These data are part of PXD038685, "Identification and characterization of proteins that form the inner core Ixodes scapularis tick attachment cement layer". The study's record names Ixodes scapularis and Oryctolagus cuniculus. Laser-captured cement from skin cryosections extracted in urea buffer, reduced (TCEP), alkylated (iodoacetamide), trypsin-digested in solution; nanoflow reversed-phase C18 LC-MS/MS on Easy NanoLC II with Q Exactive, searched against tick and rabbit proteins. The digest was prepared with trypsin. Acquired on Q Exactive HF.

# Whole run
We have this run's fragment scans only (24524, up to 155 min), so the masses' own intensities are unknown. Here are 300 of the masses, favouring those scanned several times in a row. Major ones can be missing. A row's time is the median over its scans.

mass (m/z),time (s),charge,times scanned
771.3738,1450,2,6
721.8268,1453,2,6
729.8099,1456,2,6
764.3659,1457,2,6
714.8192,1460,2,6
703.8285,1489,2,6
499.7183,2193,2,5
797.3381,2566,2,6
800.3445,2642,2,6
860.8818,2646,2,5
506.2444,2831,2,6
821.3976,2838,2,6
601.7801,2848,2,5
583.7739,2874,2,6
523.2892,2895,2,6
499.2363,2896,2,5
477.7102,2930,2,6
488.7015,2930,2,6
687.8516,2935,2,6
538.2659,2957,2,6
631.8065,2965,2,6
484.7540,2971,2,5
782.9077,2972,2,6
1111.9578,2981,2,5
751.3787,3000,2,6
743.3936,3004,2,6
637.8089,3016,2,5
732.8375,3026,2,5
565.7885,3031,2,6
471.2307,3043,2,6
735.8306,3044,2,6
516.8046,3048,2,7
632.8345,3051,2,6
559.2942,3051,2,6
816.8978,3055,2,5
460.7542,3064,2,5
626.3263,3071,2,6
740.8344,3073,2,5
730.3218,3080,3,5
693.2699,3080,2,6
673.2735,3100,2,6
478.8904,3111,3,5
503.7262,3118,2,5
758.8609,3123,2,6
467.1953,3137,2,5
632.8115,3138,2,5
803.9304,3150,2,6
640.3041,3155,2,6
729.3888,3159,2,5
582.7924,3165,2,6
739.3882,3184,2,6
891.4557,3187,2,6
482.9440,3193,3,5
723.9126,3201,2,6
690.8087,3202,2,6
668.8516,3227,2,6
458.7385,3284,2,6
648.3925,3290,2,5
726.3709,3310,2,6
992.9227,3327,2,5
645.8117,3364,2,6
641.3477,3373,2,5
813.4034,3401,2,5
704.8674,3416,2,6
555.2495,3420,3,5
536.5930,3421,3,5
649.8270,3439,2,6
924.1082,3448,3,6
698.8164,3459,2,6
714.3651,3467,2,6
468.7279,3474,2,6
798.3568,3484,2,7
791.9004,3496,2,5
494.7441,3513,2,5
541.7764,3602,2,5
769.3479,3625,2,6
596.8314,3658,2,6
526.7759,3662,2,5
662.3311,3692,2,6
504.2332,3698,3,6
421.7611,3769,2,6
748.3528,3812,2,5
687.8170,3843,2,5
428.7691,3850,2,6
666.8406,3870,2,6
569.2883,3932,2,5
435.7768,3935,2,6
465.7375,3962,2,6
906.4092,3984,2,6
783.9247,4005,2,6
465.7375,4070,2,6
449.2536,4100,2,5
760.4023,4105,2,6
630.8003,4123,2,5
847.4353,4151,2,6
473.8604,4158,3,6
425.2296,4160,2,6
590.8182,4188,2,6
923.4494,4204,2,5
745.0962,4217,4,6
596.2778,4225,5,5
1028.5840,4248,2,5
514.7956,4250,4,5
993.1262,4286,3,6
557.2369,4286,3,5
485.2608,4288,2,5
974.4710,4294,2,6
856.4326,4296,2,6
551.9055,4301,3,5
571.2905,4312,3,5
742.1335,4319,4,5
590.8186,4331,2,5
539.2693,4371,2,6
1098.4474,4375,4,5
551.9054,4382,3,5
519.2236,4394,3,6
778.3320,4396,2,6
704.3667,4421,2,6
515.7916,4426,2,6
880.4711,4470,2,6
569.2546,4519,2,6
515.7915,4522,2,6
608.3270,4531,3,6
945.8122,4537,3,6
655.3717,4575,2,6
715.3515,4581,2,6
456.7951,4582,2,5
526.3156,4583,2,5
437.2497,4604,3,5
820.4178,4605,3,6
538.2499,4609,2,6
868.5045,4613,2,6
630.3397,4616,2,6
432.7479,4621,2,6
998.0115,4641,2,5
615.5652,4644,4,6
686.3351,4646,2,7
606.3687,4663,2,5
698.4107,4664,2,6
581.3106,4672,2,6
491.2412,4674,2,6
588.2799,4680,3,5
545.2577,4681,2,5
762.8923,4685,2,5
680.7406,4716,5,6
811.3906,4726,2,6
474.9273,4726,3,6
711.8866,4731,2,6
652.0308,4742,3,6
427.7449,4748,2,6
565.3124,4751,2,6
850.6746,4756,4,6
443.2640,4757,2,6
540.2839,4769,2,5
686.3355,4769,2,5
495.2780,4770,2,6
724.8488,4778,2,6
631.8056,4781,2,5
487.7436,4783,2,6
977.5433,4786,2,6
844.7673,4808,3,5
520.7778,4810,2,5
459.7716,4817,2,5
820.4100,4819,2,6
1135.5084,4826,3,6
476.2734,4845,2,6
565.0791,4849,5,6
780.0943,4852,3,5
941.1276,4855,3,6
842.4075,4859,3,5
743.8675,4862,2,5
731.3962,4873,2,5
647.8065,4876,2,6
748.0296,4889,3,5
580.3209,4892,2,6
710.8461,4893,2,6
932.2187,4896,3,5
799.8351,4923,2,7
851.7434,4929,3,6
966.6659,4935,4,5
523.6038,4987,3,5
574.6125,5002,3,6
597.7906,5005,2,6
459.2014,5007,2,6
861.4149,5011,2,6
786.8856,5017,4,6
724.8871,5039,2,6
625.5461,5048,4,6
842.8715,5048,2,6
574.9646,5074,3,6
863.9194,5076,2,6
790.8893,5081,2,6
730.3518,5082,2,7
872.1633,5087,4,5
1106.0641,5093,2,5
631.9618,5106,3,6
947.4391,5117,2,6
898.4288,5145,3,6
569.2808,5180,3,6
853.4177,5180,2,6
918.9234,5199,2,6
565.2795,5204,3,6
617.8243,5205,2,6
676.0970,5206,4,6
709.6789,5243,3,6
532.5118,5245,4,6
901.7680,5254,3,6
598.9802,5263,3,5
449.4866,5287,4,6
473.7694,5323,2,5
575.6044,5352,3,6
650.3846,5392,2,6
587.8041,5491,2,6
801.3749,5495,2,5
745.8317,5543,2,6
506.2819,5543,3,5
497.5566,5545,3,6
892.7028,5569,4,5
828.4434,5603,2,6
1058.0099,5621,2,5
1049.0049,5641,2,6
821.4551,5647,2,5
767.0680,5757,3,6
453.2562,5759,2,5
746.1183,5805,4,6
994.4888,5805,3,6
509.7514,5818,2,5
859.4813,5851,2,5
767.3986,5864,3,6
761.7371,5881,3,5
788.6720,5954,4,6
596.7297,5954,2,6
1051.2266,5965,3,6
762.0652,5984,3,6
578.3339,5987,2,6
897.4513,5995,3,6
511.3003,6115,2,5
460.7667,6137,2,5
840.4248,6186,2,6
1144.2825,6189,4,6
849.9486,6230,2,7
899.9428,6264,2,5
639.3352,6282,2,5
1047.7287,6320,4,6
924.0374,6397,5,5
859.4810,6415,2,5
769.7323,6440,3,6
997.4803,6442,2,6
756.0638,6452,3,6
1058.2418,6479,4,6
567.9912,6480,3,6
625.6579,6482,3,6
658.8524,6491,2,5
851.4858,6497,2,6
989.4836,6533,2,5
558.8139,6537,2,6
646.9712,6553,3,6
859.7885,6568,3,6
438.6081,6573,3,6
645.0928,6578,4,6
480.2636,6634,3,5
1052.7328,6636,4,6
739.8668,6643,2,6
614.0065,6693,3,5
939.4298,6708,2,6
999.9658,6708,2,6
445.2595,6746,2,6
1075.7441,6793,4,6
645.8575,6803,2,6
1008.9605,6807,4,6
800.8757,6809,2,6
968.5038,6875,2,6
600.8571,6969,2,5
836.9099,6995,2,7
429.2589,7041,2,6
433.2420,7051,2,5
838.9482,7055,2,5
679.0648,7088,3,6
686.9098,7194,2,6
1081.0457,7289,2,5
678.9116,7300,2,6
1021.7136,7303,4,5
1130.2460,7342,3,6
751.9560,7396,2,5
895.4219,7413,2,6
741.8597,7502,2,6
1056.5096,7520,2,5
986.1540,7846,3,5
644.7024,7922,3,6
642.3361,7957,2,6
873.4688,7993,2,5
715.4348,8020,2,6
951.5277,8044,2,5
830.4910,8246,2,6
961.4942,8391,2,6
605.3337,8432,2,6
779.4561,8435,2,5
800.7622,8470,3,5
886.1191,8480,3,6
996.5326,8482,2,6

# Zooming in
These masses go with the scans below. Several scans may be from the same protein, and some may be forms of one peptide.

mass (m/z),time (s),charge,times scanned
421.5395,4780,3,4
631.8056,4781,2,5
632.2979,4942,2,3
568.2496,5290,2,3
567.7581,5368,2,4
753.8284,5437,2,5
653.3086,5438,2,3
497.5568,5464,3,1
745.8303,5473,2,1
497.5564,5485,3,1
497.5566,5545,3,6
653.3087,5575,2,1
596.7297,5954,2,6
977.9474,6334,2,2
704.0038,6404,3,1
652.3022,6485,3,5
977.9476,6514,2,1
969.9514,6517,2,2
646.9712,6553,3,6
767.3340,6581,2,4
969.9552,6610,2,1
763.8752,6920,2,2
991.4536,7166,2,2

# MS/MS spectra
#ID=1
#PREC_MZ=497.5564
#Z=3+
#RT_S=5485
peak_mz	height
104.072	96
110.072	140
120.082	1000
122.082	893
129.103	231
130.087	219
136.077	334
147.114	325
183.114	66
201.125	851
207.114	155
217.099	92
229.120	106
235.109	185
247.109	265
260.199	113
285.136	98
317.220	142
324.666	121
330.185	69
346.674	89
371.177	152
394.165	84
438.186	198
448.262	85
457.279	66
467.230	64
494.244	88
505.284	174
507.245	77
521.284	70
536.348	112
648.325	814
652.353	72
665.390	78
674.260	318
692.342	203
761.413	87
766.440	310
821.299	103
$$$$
Rank 1: EYFHDM[Oxidation]FGMGIK
Estimated confidence: firm, 99%
Not ruled out: none close
From: Putative vitellogenin-1 (A0A4D5RGV6)
Marked peaks: 147.11 y1, 260.20 y2, 317.22 y3, 448.26 y4, 505.28 y5, 652.35 y6, 129.10 y1-H2O, 130.09 y1-NH3, 674.26 b5-H2O, 821.30 b6-H2O, 110.07 imm(H), 120.08 imm(F), 136.08 imm(Y)

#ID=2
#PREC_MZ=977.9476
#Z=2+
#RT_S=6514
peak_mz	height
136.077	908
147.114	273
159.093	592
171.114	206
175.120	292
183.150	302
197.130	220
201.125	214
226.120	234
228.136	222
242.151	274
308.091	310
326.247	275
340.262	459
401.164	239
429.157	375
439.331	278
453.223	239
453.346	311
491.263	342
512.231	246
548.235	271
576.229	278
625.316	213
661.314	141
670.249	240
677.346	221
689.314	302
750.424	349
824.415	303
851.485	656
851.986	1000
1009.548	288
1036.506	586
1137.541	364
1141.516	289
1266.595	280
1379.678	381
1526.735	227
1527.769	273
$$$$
Rank 1: M[Oxidation]SGHFLETPDFWGTWK
Estimated confidence: firm, 99%
Not ruled out: none close
From: Putative vitellogenin-1 (A0A4D5RGV6)
Marked peaks: 147.11 y1, 491.26 y4, 677.35 y5, 824.42 y6, 1036.51 y8, 1137.54 y9, 1266.60 y10, 1379.68 y11, 1526.74 y12, 429.16 b4, 576.23 b5, 689.31 b6, 512.23 b5-CH4SO, 625.32 b6-CH4SO, 401.16 a4, 548.24 a5, 661.31 a6, 159.09 imm(W)

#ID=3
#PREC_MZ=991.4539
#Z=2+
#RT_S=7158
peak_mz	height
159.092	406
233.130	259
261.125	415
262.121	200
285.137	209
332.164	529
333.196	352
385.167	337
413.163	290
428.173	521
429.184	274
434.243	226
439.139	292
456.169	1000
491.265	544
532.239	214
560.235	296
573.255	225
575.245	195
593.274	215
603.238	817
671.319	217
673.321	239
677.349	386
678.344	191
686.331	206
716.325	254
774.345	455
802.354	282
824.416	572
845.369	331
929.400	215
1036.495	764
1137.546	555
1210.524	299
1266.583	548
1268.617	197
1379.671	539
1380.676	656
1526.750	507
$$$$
Compared with scan 2, the neutral mass is about 27.01 Da heavier. Shared peaks include that scan's y4, y5, y6, y8, y9, y10, y11 and y12. Shifted by that mass: that scan's b4 to 456.17, b5 to 603.24, b6 to 716.33.
Rank 1: [Carbamyl]-MSGHFLETPDFWGTWK
Estimated confidence: fair, 80%
Not ruled out: something else, speculative, 20%
From: Putative vitellogenin-1 (A0A4D5RGV6), if the peptide is right
Marked peaks: 333.20 y2, 434.24 y3, 491.27 y4, 677.35 y5, 824.42 y6, 1036.50 y8, 1137.55 y9, 1266.58 y10, 1379.67 y11, 1526.75 y12, 456.17 b4, 603.24 b5, 716.33 b6, 845.37 b7, 428.17 a4, 575.25 a5, 285.14 internal HF, 159.09 imm(W), 1380.68 y11 13C

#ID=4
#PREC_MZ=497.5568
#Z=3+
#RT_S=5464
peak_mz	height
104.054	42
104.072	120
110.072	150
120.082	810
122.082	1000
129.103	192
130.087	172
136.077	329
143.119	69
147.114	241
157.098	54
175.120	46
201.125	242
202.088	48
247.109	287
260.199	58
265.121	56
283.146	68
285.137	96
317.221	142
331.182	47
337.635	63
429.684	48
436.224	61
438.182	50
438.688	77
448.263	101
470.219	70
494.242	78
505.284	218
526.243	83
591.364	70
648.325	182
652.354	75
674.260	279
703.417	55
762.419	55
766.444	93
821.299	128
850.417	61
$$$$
The same precursor as scan 1 and at about the same time. Shared peaks include scan 1's y1, y2, y3, y4, y5 and y6.
Rank 1: EYFHDM[Oxidation]FGMGIK
Estimated confidence: firm, 99%
Not ruled out: none close
From: Putative vitellogenin-1 (A0A4D5RGV6)
Marked peaks: 147.11 y1, 260.20 y2, 317.22 y3, 448.26 y4, 505.28 y5, 652.35 y6, 526.24 y9²⁺, 129.10 y1-H2O, 130.09 y1-NH3, 850.42 y8-CH4SO, 494.24 y9-CH4SO²⁺, 674.26 b5-H2O, 337.64 b5-H2O²⁺, 821.30 b6-H2O, 265.12 a2, 285.14 internal FH, 104.05 imm(M), 110.07 imm(H), 120.08 imm(F), 136.08 imm(Y)

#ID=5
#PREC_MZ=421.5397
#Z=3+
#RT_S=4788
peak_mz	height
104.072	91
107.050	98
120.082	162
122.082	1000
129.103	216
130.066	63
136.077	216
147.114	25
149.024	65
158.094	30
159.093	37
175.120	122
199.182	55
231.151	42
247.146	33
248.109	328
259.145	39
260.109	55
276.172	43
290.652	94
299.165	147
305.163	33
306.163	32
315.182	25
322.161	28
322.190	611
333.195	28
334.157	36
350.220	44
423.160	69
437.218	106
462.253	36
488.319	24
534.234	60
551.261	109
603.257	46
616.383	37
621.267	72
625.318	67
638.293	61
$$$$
Rank 1: KFWYSNDFR
Estimated confidence: firm, 99%
Not ruled out: none close
From: Putative vitellogenin-1 (A0A4D5RGV6)
Marked peaks: 175.12 y1, 322.19 y2, 437.22 y3, 551.26 y4, 638.29 y5, 276.17 b2, 462.25 b3, 625.32 b4, 158.09 y1-NH3, 305.16 y2-NH3, 534.23 y4-NH3, 621.27 y5-NH3, 259.15 b2-NH3, 306.16 internal FW-CO, 334.16 internal FW, 120.08 imm(F), 136.08 imm(Y), 159.09 imm(W)

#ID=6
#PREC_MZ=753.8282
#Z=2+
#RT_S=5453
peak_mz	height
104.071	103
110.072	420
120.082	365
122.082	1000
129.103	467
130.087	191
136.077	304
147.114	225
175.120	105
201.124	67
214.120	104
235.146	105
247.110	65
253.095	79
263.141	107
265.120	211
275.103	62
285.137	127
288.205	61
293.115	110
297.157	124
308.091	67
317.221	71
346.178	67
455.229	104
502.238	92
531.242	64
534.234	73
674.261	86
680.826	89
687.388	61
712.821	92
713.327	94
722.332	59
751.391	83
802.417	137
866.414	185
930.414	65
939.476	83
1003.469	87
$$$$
Rank 1: EYFHDM[Oxidation]FGM[Oxidation]GIK
Estimated confidence: good, 90%
Not ruled out: none close
From: Putative vitellogenin-1 (A0A4D5RGV6)
Marked peaks: 147.11 y1, 317.22 y3, 930.41 y8, 293.12 b2, 129.10 y1-H2O, 130.09 y1-NH3, 751.39 y7-CH4SO, 866.41 y8-CH4SO, 1003.47 y9-CH4SO, 275.10 b2-H2O, 674.26 b5-H2O, 265.12 a2, 110.07 imm(H), 120.08 imm(F), 136.08 imm(Y)

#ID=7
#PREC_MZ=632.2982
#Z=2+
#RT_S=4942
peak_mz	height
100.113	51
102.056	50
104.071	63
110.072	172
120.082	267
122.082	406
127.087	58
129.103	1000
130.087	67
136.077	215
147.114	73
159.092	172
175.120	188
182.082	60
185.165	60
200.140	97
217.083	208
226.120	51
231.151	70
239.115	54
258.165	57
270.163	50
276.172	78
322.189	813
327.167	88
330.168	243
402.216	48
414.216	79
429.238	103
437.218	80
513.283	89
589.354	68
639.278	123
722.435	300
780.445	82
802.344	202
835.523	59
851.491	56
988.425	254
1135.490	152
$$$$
Compared with scan 5, the neutral mass is about 0.98 Da heavier. Shared peaks include that scan's b2, y1, y2 and y3. Shifted by that mass: that scan's y5 to 639.28.
Rank 1: KFWYSN[Deamidated]DFR
Estimated confidence: firm, 98%
Not ruled out: none close
From: Putative vitellogenin-1 (A0A4D5RGV6)
Marked peaks: 175.12 y1, 322.19 y2, 437.22 y3, 639.28 y5, 802.34 y6, 988.43 y7, 1135.49 y8, 276.17 b2, 258.17 b2-H2O, 120.08 imm(F), 136.08 imm(Y), 159.09 imm(W)

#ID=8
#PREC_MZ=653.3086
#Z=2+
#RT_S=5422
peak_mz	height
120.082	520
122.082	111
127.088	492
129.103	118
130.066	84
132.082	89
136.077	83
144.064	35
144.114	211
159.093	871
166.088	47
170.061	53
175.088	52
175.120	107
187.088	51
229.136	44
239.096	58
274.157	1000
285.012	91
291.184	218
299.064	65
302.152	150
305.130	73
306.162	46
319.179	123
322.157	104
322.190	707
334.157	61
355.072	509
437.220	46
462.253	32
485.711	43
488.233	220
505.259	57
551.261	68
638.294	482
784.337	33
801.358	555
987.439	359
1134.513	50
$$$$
Against scan 5, the neutral mass is about 43.01 Da heavier. Shared peaks include that scan's y1, y2, y3, y4 and y5. Moved by the same mass: scan 5's b2 to 319.18, b3 to 505.26.
Rank 1: K[Carbamyl]FWYSNDFR
Estimated confidence: fair, 65%
Not ruled out: [Carbamyl]-KFWYSNDFR, speculative, 25%
These differ only in where the modification sits.
From: Putative vitellogenin-1 (A0A4D5RGV6)
Marked peaks under the best match: 175.12 y1, 322.19 y2, 437.22 y3, 551.26 y4, 638.29 y5, 801.36 y6, 987.44 y7, 1134.51 y8, 319.18 b2, 505.26 b3, 784.34 y6-NH3, 485.71 y7-NH3²⁺, 302.15 b2-NH3, 488.23 b3-NH3, 144.11 a1, 291.18 a2, 306.16 internal FW-CO, 334.16 internal FW, 120.08 imm(F), 136.08 imm(Y), 159.09 imm(W)

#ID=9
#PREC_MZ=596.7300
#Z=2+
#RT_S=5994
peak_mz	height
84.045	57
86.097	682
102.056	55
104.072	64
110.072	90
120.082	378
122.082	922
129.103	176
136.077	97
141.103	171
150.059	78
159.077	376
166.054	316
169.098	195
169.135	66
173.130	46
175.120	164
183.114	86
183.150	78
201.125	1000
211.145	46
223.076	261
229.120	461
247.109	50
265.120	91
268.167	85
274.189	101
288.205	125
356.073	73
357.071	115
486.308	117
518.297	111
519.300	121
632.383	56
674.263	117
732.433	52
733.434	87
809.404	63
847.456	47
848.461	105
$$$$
Rank 1: EYFHDMFGM[Oxidation]
Estimated confidence: speculative, 25%
Not ruled out: something else, fair, 75%
From: Putative vitellogenin-1 (A0A4D5RGV6), if the peptide is right
Marked peaks: 166.05 y1, 223.08 y2, 159.08 y2-CH4SO, 674.26 b5-H2O, 102.06 a1, 265.12 a2, 84.05 imm(E-H2O), 110.07 imm(H), 120.08 imm(F), 136.08 imm(Y)

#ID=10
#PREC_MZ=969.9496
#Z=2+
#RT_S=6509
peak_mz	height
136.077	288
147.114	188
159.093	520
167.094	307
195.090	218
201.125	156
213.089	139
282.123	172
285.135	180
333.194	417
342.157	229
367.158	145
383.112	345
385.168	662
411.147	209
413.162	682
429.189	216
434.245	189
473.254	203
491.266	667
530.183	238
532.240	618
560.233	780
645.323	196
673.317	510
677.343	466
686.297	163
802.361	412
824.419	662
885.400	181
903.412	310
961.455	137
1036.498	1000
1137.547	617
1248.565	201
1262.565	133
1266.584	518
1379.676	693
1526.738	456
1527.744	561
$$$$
Relative to scan 2, this peptide measures about 16.00 Da lighter. The peaks in common include that scan's y4, y5, y6, y8, y9, y10, y11 and y12. Shifted by that mass: that scan's b4 to 413.16, b5 to 560.23, b6 to 673.32.
Rank 1: MSGHFLETPDFWGTWK
Estimated confidence: firm, 99%
Not ruled out: none close
From: Putative vitellogenin-1 (A0A4D5RGV6)
Marked peaks: 147.11 y1, 333.19 y2, 434.25 y3, 491.27 y4, 677.34 y5, 824.42 y6, 1036.50 y8, 1137.55 y9, 1266.58 y10, 1379.68 y11, 1526.74 y12, 413.16 b4, 560.23 b5, 673.32 b6, 802.36 b7, 903.41 b8, 1262.57 b11, 473.25 y4-H2O, 1248.57 y10-H2O, 885.40 b8-H2O, 385.17 a4, 532.24 a5, 645.32 a6, 167.09 internal GH-CO, 195.09 internal GH, 213.09 internal PD, 282.12 internal SGH, 285.14 internal HF, 342.16 internal GHF, 429.19 internal SGHF, 159.09 imm(W), 1527.74 y12 13C

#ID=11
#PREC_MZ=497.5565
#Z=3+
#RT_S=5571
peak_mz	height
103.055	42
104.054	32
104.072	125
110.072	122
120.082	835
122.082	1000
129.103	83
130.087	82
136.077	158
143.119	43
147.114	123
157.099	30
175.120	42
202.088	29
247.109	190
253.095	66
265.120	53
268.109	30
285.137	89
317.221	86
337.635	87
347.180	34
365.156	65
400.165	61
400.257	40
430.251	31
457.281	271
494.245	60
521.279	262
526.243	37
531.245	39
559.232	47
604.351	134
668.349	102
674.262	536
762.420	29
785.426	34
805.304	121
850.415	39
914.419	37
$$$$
Same precursor as scan 4, but 2 min later. A modification may sit on another residue here, which would move the fragments between the two sites. Recurring here: that scan's y1, y3 and y9²⁺.
Rank 1: EYFHDMFGM[Oxidation]GIK
Estimated confidence: firm, 99%
Not ruled out: none close
From: Putative vitellogenin-1 (A0A4D5RGV6)
Marked peaks: 147.11 y1, 317.22 y3, 521.28 y5, 668.35 y6, 914.42 y8, 526.24 y9²⁺, 129.10 y1-H2O, 130.09 y1-NH3, 400.26 y4-CH4SO, 457.28 y5-CH4SO, 604.35 y6-CH4SO, 850.42 y8-CH4SO, 494.25 y9-CH4SO²⁺, 559.23 b4-H2O, 674.26 b5-H2O, 337.64 b5-H2O²⁺, 805.30 b6-H2O, 265.12 a2, 253.10 internal HD, 285.14 internal FH, 400.17 internal FHD, 104.05 imm(M), 110.07 imm(H), 120.08 imm(F), 136.08 imm(Y)

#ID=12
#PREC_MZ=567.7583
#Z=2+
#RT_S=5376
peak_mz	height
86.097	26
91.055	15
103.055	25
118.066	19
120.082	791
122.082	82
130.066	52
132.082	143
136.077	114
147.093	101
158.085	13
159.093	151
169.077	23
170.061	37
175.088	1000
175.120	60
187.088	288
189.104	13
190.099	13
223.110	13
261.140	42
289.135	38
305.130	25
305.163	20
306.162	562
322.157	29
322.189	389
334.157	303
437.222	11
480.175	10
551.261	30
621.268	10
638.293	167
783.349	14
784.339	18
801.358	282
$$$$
Compared with scan 5, this peptide measures about 128.10 Da lighter. Shared peaks include scan 5's y1, y2, y4 and y5. Shifted by that mass: that scan's b3 to 334.16 (b2 here).
Rank 1: FWYSNDFR
Estimated confidence: firm, 99%
Not ruled out: none close
From: Putative vitellogenin-1 (A0A4D5RGV6)
Marked peaks: 175.12 y1, 322.19 y2, 551.26 y4, 638.29 y5, 801.36 y6, 334.16 b2, 305.16 y2-NH3, 621.27 y5-NH3, 783.35 y6-H2O, 306.16 a2, 480.18 internal YSND, 120.08 imm(F), 136.08 imm(Y), 159.09 imm(W)

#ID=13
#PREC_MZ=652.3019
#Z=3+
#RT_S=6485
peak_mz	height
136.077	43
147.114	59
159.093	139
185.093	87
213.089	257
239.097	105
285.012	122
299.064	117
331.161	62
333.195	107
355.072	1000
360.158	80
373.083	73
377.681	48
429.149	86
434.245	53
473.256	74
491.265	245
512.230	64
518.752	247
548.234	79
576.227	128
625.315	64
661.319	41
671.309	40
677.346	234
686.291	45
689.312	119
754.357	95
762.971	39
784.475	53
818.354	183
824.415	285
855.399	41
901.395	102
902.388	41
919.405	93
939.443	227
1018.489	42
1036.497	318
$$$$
Same neutral mass as scan 2, at another charge and at about the same time. The peaks in common include scan 2's b5, b6, y1, y4, y5, y6 and y8.
Rank 1: M[Oxidation]SGHFLETPDFWGTWK
Estimated confidence: firm, 98%
Not ruled out: none close
From: Putative vitellogenin-1 (A0A4D5RGV6)
Marked peaks: 147.11 y1, 333.20 y2, 434.25 y3, 491.27 y4, 677.35 y5, 824.42 y6, 939.44 y7, 1036.50 y8, 518.75 y8²⁺, 576.23 b5, 689.31 b6, 818.35 b7, 919.41 b8, 473.26 y4-H2O, 1018.49 y8-H2O, 512.23 b5-CH4SO, 625.32 b6-CH4SO, 754.36 b7-CH4SO, 901.40 b8-H2O, 548.23 a5, 661.32 a6, 185.09 internal PD-CO, 213.09 internal PD, 360.16 internal PDF, 159.09 imm(W)

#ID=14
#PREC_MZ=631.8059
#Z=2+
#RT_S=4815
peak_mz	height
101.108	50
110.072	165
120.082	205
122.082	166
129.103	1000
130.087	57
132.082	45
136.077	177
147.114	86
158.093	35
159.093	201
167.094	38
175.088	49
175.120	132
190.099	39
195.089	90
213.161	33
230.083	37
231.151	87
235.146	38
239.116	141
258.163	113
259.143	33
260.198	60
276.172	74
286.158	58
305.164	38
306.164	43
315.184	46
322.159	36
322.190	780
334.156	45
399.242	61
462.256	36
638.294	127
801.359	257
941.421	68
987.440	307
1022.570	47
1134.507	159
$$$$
Same neutral mass as scan 5, at another charge and at about the same time. Recurring here: scan 5's b2, b3, y1, y2 and y5.
Rank 1: KFWYSNDFR
Estimated confidence: firm, 99%
Not ruled out: none close
From: Putative vitellogenin-1 (A0A4D5RGV6)
Marked peaks: 175.12 y1, 322.19 y2, 638.29 y5, 801.36 y6, 987.44 y7, 1134.51 y8, 276.17 b2, 462.26 b3, 941.42 b7, 158.09 y1-NH3, 305.16 y2-NH3, 258.16 b2-H2O, 259.14 b2-NH3, 101.11 a1, 306.16 internal FW-CO, 334.16 internal FW, 120.08 imm(F), 136.08 imm(Y), 159.09 imm(W)

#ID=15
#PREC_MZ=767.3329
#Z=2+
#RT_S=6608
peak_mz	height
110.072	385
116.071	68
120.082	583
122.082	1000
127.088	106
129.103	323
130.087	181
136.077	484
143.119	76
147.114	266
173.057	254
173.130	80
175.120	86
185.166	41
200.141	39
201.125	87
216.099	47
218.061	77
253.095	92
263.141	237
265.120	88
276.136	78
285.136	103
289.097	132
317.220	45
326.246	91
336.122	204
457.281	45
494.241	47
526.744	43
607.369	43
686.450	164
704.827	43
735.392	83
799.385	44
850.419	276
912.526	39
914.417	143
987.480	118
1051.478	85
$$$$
Rank 1: [Carbamyl]-EYFHDM[Oxidation]FGMGIK
Estimated confidence: tentative, 45%
Not ruled out: [Carbamyl]-EYFHDMFGM[Oxidation]GIK, tentative, 45%
These differ only in where the modification sits.
From: Putative vitellogenin-1 (A0A4D5RGV6)
Marked peaks under the best match: 147.11 y1, 317.22 y3, 799.39 y7, 914.42 y8, 1051.48 y9, 173.06 b1, 336.12 b2, 129.10 y1-H2O, 130.09 y1-NH3, 735.39 y7-CH4SO, 850.42 y8-CH4SO, 987.48 y9-CH4SO, 253.10 internal HD, 285.14 internal FH, 110.07 imm(H), 120.08 imm(F), 136.08 imm(Y)

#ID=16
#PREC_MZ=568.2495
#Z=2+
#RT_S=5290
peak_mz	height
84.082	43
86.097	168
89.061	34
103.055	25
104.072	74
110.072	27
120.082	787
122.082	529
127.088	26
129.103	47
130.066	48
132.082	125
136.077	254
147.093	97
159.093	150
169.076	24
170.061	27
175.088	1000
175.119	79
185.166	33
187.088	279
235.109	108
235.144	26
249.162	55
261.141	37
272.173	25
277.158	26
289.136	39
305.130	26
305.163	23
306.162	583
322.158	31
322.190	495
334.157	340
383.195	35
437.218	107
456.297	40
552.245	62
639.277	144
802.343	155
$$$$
Relative to scan 12, this peptide measures about 0.98 Da heavier. The peaks in common include scan 12's b2, y1 and y2. Shifted by that mass: that scan's y4 to 552.25, y5 to 639.28, y6 to 802.34.
Rank 1: FWYSN[Deamidated]DFR
Estimated confidence: firm, 99%
Not ruled out: none close
From: Putative vitellogenin-1 (A0A4D5RGV6)
Marked peaks: 175.12 y1, 322.19 y2, 437.22 y3, 552.25 y4, 639.28 y5, 802.34 y6, 334.16 b2, 305.16 y2-NH3, 306.16 a2, 120.08 imm(F), 136.08 imm(Y), 159.09 imm(W)

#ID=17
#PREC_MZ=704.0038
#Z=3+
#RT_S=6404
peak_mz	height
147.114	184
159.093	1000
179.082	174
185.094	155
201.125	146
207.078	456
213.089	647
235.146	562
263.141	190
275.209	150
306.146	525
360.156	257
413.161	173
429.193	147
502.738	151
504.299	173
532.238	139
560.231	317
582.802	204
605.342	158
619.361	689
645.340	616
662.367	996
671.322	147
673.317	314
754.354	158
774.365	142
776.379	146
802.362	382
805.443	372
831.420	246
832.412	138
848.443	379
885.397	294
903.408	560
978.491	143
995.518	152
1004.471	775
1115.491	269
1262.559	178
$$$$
Relative to scan 10, the neutral mass is about 171.10 Da heavier. The peaks in common include scan 10's b4, b5, b6, b7, b8, b11 and y1. Shifted by that mass: that scan's y2 to 504.30 (y3 here), y3 to 605.34 (y4 here), y4 to 662.37 (y5 here), y5 to 848.44 (y6 here), y6 to 995.52 (y7 here).
Rank 1: MSGHFLETPDFWGTWK[Carbamyl]K
Estimated confidence: good, 90%
Not ruled out: none close
From: Putative vitellogenin-1 (A0A4D5RGV6)
Marked peaks: 147.11 y1, 504.30 y3, 605.34 y4, 662.37 y5, 848.44 y6, 995.52 y7, 413.16 b4, 560.23 b5, 673.32 b6, 802.36 b7, 903.41 b8, 1115.49 b10, 1262.56 b11, 645.34 y5-NH3, 831.42 y6-NH3, 978.49 y7-NH3, 885.40 b8-H2O, 532.24 a5, 774.37 a7, 185.09 internal PD-CO, 213.09 internal PD, 360.16 internal PDF, 429.19 internal SGHF, 159.09 imm(W)

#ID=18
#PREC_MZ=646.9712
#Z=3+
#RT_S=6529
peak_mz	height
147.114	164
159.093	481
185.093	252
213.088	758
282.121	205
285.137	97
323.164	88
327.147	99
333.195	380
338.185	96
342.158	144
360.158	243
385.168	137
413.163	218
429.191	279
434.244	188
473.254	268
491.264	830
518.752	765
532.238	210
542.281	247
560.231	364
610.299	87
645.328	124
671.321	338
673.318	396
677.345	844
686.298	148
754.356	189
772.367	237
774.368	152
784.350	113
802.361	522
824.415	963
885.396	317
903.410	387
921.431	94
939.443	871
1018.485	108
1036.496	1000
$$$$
Same neutral mass as scan 10, at another charge and at about the same time. Shared peaks include that scan's b8, y1, y2, y3, y4, y5, y6 and y8.
Rank 1: MSGHFLETPDFWGTWK
Estimated confidence: firm, 99%
Not ruled out: none close
From: Putative vitellogenin-1 (A0A4D5RGV6)
Marked peaks: 147.11 y1, 333.20 y2, 434.24 y3, 491.26 y4, 677.35 y5, 824.42 y6, 939.44 y7, 1036.50 y8, 518.75 y8²⁺, 413.16 b4, 560.23 b5, 673.32 b6, 802.36 b7, 903.41 b8, 473.25 y4-H2O, 921.43 y7-H2O, 1018.49 y8-H2O, 784.35 b7-H2O, 885.40 b8-H2O, 385.17 a4, 532.24 a5, 774.37 a7, 185.09 internal PD-CO, 213.09 internal PD, 282.12 internal SGH, 285.14 internal HF, 342.16 internal GHF, 360.16 internal PDF, 429.19 internal SGHF, 159.09 imm(W)

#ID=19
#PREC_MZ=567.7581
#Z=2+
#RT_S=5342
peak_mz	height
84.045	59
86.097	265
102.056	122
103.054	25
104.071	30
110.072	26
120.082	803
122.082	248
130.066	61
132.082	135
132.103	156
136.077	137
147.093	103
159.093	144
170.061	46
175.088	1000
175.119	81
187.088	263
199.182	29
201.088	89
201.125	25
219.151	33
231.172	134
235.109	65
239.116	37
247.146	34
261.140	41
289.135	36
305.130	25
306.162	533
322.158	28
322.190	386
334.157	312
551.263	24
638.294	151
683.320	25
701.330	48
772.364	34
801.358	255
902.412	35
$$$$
Same precursor as scan 12. The peaks in common include scan 12's b2, y1, y2, y4, y5 and y6.
Rank 1: FWYSNDFR
Estimated confidence: firm, 99%
Not ruled out: none close
From: Putative vitellogenin-1 (A0A4D5RGV6)
Marked peaks: 175.12 y1, 322.19 y2, 551.26 y4, 638.29 y5, 801.36 y6, 334.16 b2, 306.16 a2, 120.08 imm(F), 136.08 imm(Y), 159.09 imm(W)

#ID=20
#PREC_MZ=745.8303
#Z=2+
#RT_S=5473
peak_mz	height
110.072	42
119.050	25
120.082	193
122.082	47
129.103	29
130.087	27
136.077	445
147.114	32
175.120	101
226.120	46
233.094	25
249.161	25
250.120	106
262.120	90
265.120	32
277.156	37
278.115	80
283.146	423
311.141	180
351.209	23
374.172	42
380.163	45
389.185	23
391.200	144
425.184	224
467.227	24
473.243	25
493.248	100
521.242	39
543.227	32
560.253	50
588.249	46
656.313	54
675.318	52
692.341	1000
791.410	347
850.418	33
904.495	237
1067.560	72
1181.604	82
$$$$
Rank 1: EYFHDM[Oxidation]FGMGIK
Estimated confidence: tentative, 50%
Not ruled out: EYFHDMFGM[Oxidation]GIK, speculative, 10%; something else, tentative, 40%
These differ only in where the modification sits.
From: Putative vitellogenin-1 (A0A4D5RGV6), if the peptide is right
Marked peaks under the best match: 147.11 y1, 129.10 y1-H2O, 130.09 y1-NH3, 850.42 y8-CH4SO, 265.12 a2, 110.07 imm(H), 120.08 imm(F), 136.08 imm(Y)
Probable second peptide in the scan: YFNYLVPQYER, 2+, precursor 746.37. Ions: 175.12 y1, 311.14 b2, 425.18 b3, 467.23 y3, 588.25 b4, 692.34 y5, 791.41 y6

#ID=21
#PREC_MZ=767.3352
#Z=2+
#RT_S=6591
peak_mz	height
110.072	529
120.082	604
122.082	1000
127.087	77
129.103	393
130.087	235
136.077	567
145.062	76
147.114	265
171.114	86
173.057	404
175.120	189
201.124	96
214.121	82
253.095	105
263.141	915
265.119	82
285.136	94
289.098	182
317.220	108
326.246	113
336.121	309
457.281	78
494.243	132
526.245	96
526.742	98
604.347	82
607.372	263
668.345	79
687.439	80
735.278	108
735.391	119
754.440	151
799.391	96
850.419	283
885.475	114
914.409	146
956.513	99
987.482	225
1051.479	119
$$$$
Compared with scan 4, the neutral mass is about 43.01 Da heavier. The peaks in common include scan 4's y1, y3 and y9²⁺.
Rank 1: [Carbamyl]-EYFHDMFGM[Oxidation]GIK
Estimated confidence: fair, 80%
Not ruled out: [Carbamyl]-EYFHDM[Oxidation]FGMGIK, speculative, 10%
These differ only in where the modification sits.
From: Putative vitellogenin-1 (A0A4D5RGV6)
Marked peaks under the best match: 147.11 y1, 317.22 y3, 668.35 y6, 799.39 y7, 914.41 y8, 1051.48 y9, 526.25 y9²⁺, 173.06 b1, 336.12 b2, 735.28 b5, 129.10 y1-H2O, 130.09 y1-NH3, 457.28 y5-CH4SO, 604.35 y6-CH4SO, 735.39 y7-CH4SO, 850.42 y8-CH4SO, 987.48 y9-CH4SO, 494.24 y9-CH4SO²⁺, 145.06 a1, 171.11 internal GI, 253.10 internal HD, 285.14 internal FH, 110.07 imm(H), 120.08 imm(F), 136.08 imm(Y), 526.74 y9²⁺ 13C

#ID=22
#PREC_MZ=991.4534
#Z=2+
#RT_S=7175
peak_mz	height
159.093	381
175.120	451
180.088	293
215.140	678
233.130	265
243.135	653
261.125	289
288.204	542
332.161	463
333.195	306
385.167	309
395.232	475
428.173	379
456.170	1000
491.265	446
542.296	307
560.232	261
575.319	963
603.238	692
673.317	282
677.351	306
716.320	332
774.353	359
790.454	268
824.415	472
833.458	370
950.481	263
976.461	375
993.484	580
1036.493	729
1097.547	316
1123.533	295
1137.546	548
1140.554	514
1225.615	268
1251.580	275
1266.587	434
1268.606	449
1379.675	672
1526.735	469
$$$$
Relative to scan 18, this peptide measures about 43.00 Da heavier. The peaks in common include that scan's y2, y4, y5, y6 and y8. Moved by the same mass: scan 18's b4 to 456.17, b5 to 603.24, b6 to 716.32.
Rank 1: [Carbamyl]-MSGHFLETPDFWGTWK
Estimated confidence: fair, 80%
Not ruled out: something else, speculative, 20%
From: Putative vitellogenin-1 (A0A4D5RGV6), if the peptide is right
Marked peaks: 333.20 y2, 491.27 y4, 677.35 y5, 824.42 y6, 1036.49 y8, 1137.55 y9, 1266.59 y10, 1379.68 y11, 1526.74 y12, 456.17 b4, 603.24 b5, 716.32 b6, 428.17 a4, 159.09 imm(W)

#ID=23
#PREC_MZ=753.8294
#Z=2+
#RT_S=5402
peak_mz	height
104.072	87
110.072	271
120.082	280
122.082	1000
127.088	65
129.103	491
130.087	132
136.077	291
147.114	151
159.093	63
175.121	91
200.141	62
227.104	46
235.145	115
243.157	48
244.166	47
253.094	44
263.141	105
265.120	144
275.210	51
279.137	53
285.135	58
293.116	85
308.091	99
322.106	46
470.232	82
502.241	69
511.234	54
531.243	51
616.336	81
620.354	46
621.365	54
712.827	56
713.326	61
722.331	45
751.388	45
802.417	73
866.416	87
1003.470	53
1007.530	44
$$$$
Rank 1: EYFHDM[Oxidation]FGM[Oxidation]GIK
Estimated confidence: tentative, 60%
Not ruled out: something else, tentative, 40%
From: Putative vitellogenin-1 (A0A4D5RGV6), if the peptide is right
Marked peaks: 147.11 y1, 293.12 b2, 129.10 y1-H2O, 130.09 y1-NH3, 1003.47 y9-CH4SO, 265.12 a2, 110.07 imm(H), 120.08 imm(F), 136.08 imm(Y)

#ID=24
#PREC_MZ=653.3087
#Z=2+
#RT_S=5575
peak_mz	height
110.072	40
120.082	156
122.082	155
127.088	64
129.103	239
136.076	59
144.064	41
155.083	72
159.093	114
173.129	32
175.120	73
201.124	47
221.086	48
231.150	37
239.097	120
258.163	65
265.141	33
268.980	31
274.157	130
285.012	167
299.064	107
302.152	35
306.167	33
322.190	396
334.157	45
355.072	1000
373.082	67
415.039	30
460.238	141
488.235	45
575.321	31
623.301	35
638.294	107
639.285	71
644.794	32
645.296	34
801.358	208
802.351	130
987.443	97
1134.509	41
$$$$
Against scan 5, this peptide measures about 43.01 Da heavier. Recurring here: scan 5's y1, y2 and y5.
Rank 1: [Carbamyl]-KFWYSNDFR
Estimated confidence: tentative, 55%
Not ruled out: K[Carbamyl]FWYSNDFR, speculative, 35%
These differ only in where the modification sits.
From: Putative vitellogenin-1 (A0A4D5RGV6)
Marked peaks under the best match: 175.12 y1, 322.19 y2, 638.29 y5, 801.36 y6, 987.44 y7, 1134.51 y8, 302.15 b2-NH3, 488.24 b3-NH3, 644.79 parent-NH3²⁺, 120.08 imm(F), 136.08 imm(Y), 159.09 imm(W), 645.30 parent-NH3²⁺ 13C

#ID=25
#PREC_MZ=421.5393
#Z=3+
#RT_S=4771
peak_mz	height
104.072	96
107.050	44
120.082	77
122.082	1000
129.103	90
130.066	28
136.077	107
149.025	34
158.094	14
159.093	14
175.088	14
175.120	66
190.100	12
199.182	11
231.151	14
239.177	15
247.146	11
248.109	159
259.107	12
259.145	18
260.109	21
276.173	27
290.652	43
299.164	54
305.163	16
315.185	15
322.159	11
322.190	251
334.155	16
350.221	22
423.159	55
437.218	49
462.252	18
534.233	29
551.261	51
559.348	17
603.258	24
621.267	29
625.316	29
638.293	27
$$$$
Same neutral mass as scan 14, in a different charge state. The peaks in common include that scan's b2, b3, y1, y2 and y5.
Rank 1: KFWYSNDFR
Estimated confidence: firm, 99%
Not ruled out: none close
From: Putative vitellogenin-1 (A0A4D5RGV6)
Marked peaks: 175.12 y1, 322.19 y2, 437.22 y3, 551.26 y4, 638.29 y5, 276.17 b2, 462.25 b3, 625.32 b4, 158.09 y1-NH3, 305.16 y2-NH3, 534.23 y4-NH3, 621.27 y5-NH3, 259.15 b2-NH3, 120.08 imm(F), 136.08 imm(Y), 159.09 imm(W)

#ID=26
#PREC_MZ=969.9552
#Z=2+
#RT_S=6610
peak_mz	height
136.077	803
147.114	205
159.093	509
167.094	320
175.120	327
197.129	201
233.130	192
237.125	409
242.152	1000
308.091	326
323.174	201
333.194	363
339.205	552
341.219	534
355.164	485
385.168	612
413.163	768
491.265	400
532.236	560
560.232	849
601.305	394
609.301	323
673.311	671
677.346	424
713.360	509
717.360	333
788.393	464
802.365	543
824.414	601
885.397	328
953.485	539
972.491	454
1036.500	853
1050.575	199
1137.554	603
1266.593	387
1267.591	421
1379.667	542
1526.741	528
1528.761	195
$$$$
Same neutral mass as scan 18, in a different charge state. Shared peaks include that scan's b6, b7, y1, y2, y4, y5, y6 and y8.
Rank 1: MSGHFLETPDFWGTWK
Estimated confidence: firm, 99%
Not ruled out: none close
From: Putative vitellogenin-1 (A0A4D5RGV6)
Marked peaks: 147.11 y1, 333.19 y2, 491.27 y4, 677.35 y5, 824.41 y6, 1036.50 y8, 1137.55 y9, 1266.59 y10, 1379.67 y11, 1526.74 y12, 413.16 b4, 560.23 b5, 673.31 b6, 802.37 b7, 885.40 b8-H2O, 385.17 a4, 532.24 a5, 159.09 imm(W), 1267.59 y10 13C

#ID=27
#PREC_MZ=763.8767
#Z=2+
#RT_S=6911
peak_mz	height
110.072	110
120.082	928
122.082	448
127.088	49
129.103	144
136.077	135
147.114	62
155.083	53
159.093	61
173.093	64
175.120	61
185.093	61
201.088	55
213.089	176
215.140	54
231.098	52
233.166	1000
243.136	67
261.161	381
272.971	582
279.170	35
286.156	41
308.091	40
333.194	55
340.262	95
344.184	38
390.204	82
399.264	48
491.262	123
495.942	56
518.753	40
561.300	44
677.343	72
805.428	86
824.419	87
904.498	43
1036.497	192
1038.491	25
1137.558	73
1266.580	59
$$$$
Relative to scan 10, the neutral mass is about 412.15 Da lighter. Shared peaks include that scan's y1, y2, y4, y5, y6, y9 and y10. Moved by the same mass: that scan's b7 to 390.20 (b3 here).
Rank 1: FLETPDFWGTWK
Estimated confidence: firm, 99%
Not ruled out: none close
From: Putative vitellogenin-1 (A0A4D5RGV6)
Marked peaks: 147.11 y1, 333.19 y2, 491.26 y4, 677.34 y5, 824.42 y6, 518.75 y8²⁺, 1137.56 y9, 1266.58 y10, 261.16 b2, 390.20 b3, 1036.50 b8, 129.10 y1-H2O, 233.17 a2, 185.09 internal PD-CO, 213.09 internal PD, 215.14 internal LE-CO, 231.10 internal ET, 243.14 internal LE, 344.18 internal LET, 120.08 imm(F), 159.09 imm(W)

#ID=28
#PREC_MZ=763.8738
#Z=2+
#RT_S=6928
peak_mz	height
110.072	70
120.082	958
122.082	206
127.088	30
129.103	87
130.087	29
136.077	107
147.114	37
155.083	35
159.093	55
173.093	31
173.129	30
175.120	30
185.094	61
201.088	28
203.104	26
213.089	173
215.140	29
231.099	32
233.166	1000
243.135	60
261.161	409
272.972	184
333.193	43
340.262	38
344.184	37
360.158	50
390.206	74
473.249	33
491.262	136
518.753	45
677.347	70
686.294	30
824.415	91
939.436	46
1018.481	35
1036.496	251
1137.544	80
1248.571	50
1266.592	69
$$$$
The same precursor as scan 27 and at about the same time. Shared peaks include that scan's y1, y2, y4, y5, y6, y8²⁺, y9 and y10.
Rank 1: FLETPDFWGTWK
Estimated confidence: firm, 99%
Not ruled out: none close
From: Putative vitellogenin-1 (A0A4D5RGV6)
Marked peaks: 147.11 y1, 333.19 y2, 491.26 y4, 677.35 y5, 824.42 y6, 939.44 y7, 518.75 y8²⁺, 1137.54 y9, 1266.59 y10, 261.16 b2, 390.21 b3, 1036.50 b8, 129.10 y1-H2O, 130.09 y1-NH3, 473.25 y4-H2O, 1248.57 y10-H2O, 1018.48 b8-H2O, 233.17 a2, 185.09 internal PD-CO, 203.10 internal ET-CO, 213.09 internal PD, 215.14 internal LE-CO, 231.10 internal ET, 243.14 internal LE, 344.18 internal LET, 360.16 internal PDF, 120.08 imm(F), 159.09 imm(W)

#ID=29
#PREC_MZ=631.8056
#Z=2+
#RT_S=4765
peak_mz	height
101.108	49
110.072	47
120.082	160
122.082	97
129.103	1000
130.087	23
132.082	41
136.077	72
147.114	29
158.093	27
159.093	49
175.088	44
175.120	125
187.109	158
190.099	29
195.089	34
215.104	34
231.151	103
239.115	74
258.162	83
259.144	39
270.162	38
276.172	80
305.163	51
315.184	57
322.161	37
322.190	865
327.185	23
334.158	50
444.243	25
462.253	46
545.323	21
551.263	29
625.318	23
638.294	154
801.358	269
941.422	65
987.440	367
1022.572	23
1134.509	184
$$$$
Same neutral mass as scan 25, in a different charge state and at about the same time. Shared peaks include scan 25's b2, b3, b4, y1, y2, y4 and y5.
Rank 1: KFWYSNDFR
Estimated confidence: firm, 99%
Not ruled out: none close
From: Putative vitellogenin-1 (A0A4D5RGV6)
Marked peaks: 175.12 y1, 322.19 y2, 551.26 y4, 638.29 y5, 801.36 y6, 987.44 y7, 1134.51 y8, 276.17 b2, 462.25 b3, 625.32 b4, 941.42 b7, 158.09 y1-NH3, 305.16 y2-NH3, 258.16 b2-H2O, 259.14 b2-NH3, 444.24 b3-H2O, 101.11 a1, 334.16 internal FW, 120.08 imm(F), 136.08 imm(Y), 159.09 imm(W)

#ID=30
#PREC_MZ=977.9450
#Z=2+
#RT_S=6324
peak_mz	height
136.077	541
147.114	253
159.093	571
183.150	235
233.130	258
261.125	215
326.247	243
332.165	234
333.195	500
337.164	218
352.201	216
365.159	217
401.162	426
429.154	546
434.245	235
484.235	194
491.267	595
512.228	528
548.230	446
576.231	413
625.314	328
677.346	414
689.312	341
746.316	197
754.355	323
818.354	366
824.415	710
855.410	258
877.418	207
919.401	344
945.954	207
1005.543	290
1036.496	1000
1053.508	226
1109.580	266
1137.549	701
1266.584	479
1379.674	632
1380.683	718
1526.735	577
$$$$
Same precursor as scan 2, but 3 min earlier. Shared peaks include scan 2's y4, y5, y6, y8, y9, y10, y11 and y12.
Rank 1: M[Oxidation]SGHFLETPDFWGTWK
Estimated confidence: good, 90%
Not ruled out: none close
From: Putative vitellogenin-1 (A0A4D5RGV6)
Marked peaks: 147.11 y1, 333.20 y2, 434.25 y3, 491.27 y4, 677.35 y5, 824.42 y6, 1036.50 y8, 1137.55 y9, 1266.58 y10, 1379.67 y11, 1526.74 y12, 429.15 b4, 576.23 b5, 689.31 b6, 818.35 b7, 919.40 b8, 365.16 b4-CH4SO, 512.23 b5-CH4SO, 625.31 b6-CH4SO, 754.36 b7-CH4SO, 855.41 b8-CH4SO, 401.16 a4, 548.23 a5, 945.95 parent-CH4SO²⁺, 159.09 imm(W), 1380.68 y11 13C

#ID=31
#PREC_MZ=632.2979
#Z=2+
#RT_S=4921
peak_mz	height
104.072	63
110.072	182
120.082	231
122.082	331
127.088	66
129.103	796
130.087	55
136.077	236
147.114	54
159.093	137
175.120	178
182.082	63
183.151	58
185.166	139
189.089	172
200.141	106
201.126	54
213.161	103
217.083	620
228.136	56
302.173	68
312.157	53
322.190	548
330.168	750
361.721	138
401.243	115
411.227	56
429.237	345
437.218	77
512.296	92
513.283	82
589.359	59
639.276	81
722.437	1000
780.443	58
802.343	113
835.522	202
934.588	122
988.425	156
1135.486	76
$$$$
Same precursor as scan 7 and at about the same time. Shared peaks include scan 7's y1, y2, y3, y5, y6, y7 and y8.
Rank 1: KFWYSN[Deamidated]DFR
Estimated confidence: firm, 98%
Not ruled out: none close
From: Putative vitellogenin-1 (A0A4D5RGV6)
Marked peaks: 175.12 y1, 322.19 y2, 437.22 y3, 639.28 y5, 802.34 y6, 988.43 y7, 1135.49 y8, 120.08 imm(F), 136.08 imm(Y), 159.09 imm(W)

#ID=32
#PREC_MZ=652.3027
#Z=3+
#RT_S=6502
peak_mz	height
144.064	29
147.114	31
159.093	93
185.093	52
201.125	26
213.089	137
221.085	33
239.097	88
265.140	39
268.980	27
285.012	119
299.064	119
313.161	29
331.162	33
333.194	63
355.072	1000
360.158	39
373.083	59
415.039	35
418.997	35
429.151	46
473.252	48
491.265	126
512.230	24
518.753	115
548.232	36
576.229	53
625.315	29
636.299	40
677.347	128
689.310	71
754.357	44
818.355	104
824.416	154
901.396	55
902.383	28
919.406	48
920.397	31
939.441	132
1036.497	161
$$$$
Same precursor as scan 13 and at about the same time. Recurring here: that scan's y1, y2, y4, y5, y6, y7, y8 and y8²⁺.
Rank 1: M[Oxidation]SGHFLETPDFWGTWK
Estimated confidence: firm, 98%
Not ruled out: none close
From: Putative vitellogenin-1 (A0A4D5RGV6)
Marked peaks: 147.11 y1, 333.19 y2, 491.27 y4, 677.35 y5, 824.42 y6, 939.44 y7, 1036.50 y8, 518.75 y8²⁺, 576.23 b5, 689.31 b6, 818.36 b7, 919.41 b8, 473.25 y4-H2O, 512.23 b5-CH4SO, 625.32 b6-CH4SO, 754.36 b7-CH4SO, 901.40 b8-H2O, 548.23 a5, 185.09 internal PD-CO, 213.09 internal PD, 360.16 internal PDF, 159.09 imm(W)

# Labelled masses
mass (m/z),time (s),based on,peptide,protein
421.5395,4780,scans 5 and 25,KFWYSNDFR,Putative vitellogenin-1 (A0A4D5RGV6)
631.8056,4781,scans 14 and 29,KFWYSNDFR,Putative vitellogenin-1 (A0A4D5RGV6)
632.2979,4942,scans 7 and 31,KFWYSN[Deamidated]DFR,Putative vitellogenin-1 (A0A4D5RGV6)
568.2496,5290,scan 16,FWYSN[Deamidated]DFR,Putative vitellogenin-1 (A0A4D5RGV6)
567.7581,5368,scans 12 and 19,FWYSNDFR,Putative vitellogenin-1 (A0A4D5RGV6)
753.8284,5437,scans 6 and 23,EYFHDM[Oxidation]FGM[Oxidation]GIK,Putative vitellogenin-1 (A0A4D5RGV6)
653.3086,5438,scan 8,K[Carbamyl]FWYSNDFR (site uncertain),Putative vitellogenin-1 (A0A4D5RGV6)
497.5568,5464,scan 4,EYFHDM[Oxidation]FGMGIK,Putative vitellogenin-1 (A0A4D5RGV6)
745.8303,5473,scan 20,EYFHDM[Oxidation]FGMGIK (only a guess),"Putative vitellogenin-1 (A0A4D5RGV6), if the peptide is right"
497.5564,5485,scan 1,EYFHDM[Oxidation]FGMGIK,Putative vitellogenin-1 (A0A4D5RGV6)
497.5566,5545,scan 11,EYFHDMFGM[Oxidation]GIK,Putative vitellogenin-1 (A0A4D5RGV6)
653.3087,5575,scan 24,[Carbamyl]-KFWYSNDFR (site uncertain),Putative vitellogenin-1 (A0A4D5RGV6)
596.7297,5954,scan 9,EYFHDMFGM[Oxidation] (only a guess),"Putative vitellogenin-1 (A0A4D5RGV6), if the peptide is right"
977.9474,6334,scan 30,M[Oxidation]SGHFLETPDFWGTWK,Putative vitellogenin-1 (A0A4D5RGV6)
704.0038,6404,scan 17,MSGHFLETPDFWGTWK[Carbamyl]K,Putative vitellogenin-1 (A0A4D5RGV6)
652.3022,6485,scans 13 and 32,M[Oxidation]SGHFLETPDFWGTWK,Putative vitellogenin-1 (A0A4D5RGV6)
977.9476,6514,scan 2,M[Oxidation]SGHFLETPDFWGTWK,Putative vitellogenin-1 (A0A4D5RGV6)
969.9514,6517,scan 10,MSGHFLETPDFWGTWK,Putative vitellogenin-1 (A0A4D5RGV6)
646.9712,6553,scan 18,MSGHFLETPDFWGTWK,Putative vitellogenin-1 (A0A4D5RGV6)
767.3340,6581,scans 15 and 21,[Carbamyl]-EYFHDMFGM[Oxidation]GIK (site uncertain),Putative vitellogenin-1 (A0A4D5RGV6)
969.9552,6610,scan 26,MSGHFLETPDFWGTWK,Putative vitellogenin-1 (A0A4D5RGV6)
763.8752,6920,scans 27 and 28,FLETPDFWGTWK,Putative vitellogenin-1 (A0A4D5RGV6)
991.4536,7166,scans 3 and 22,[Carbamyl]-MSGHFLETPDFWGTWK (uncertain),"Putative vitellogenin-1 (A0A4D5RGV6), if the peptide is right"

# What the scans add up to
- Scans 1, 2, 4, 5, 6, 7, 8, 10, 11, 12, 13, 14, 15, 16, 17, 18, 19, 21, 24, 25, 26, 27, 28, 29, 30, 31 and 32: 6 peptides of Putative vitellogenin-1 (A0A4D5RGV6). These scans cover residues 1020-1056 of its 1693 residues. Scans 3, 9, 20, 22 and 23 may belong here too.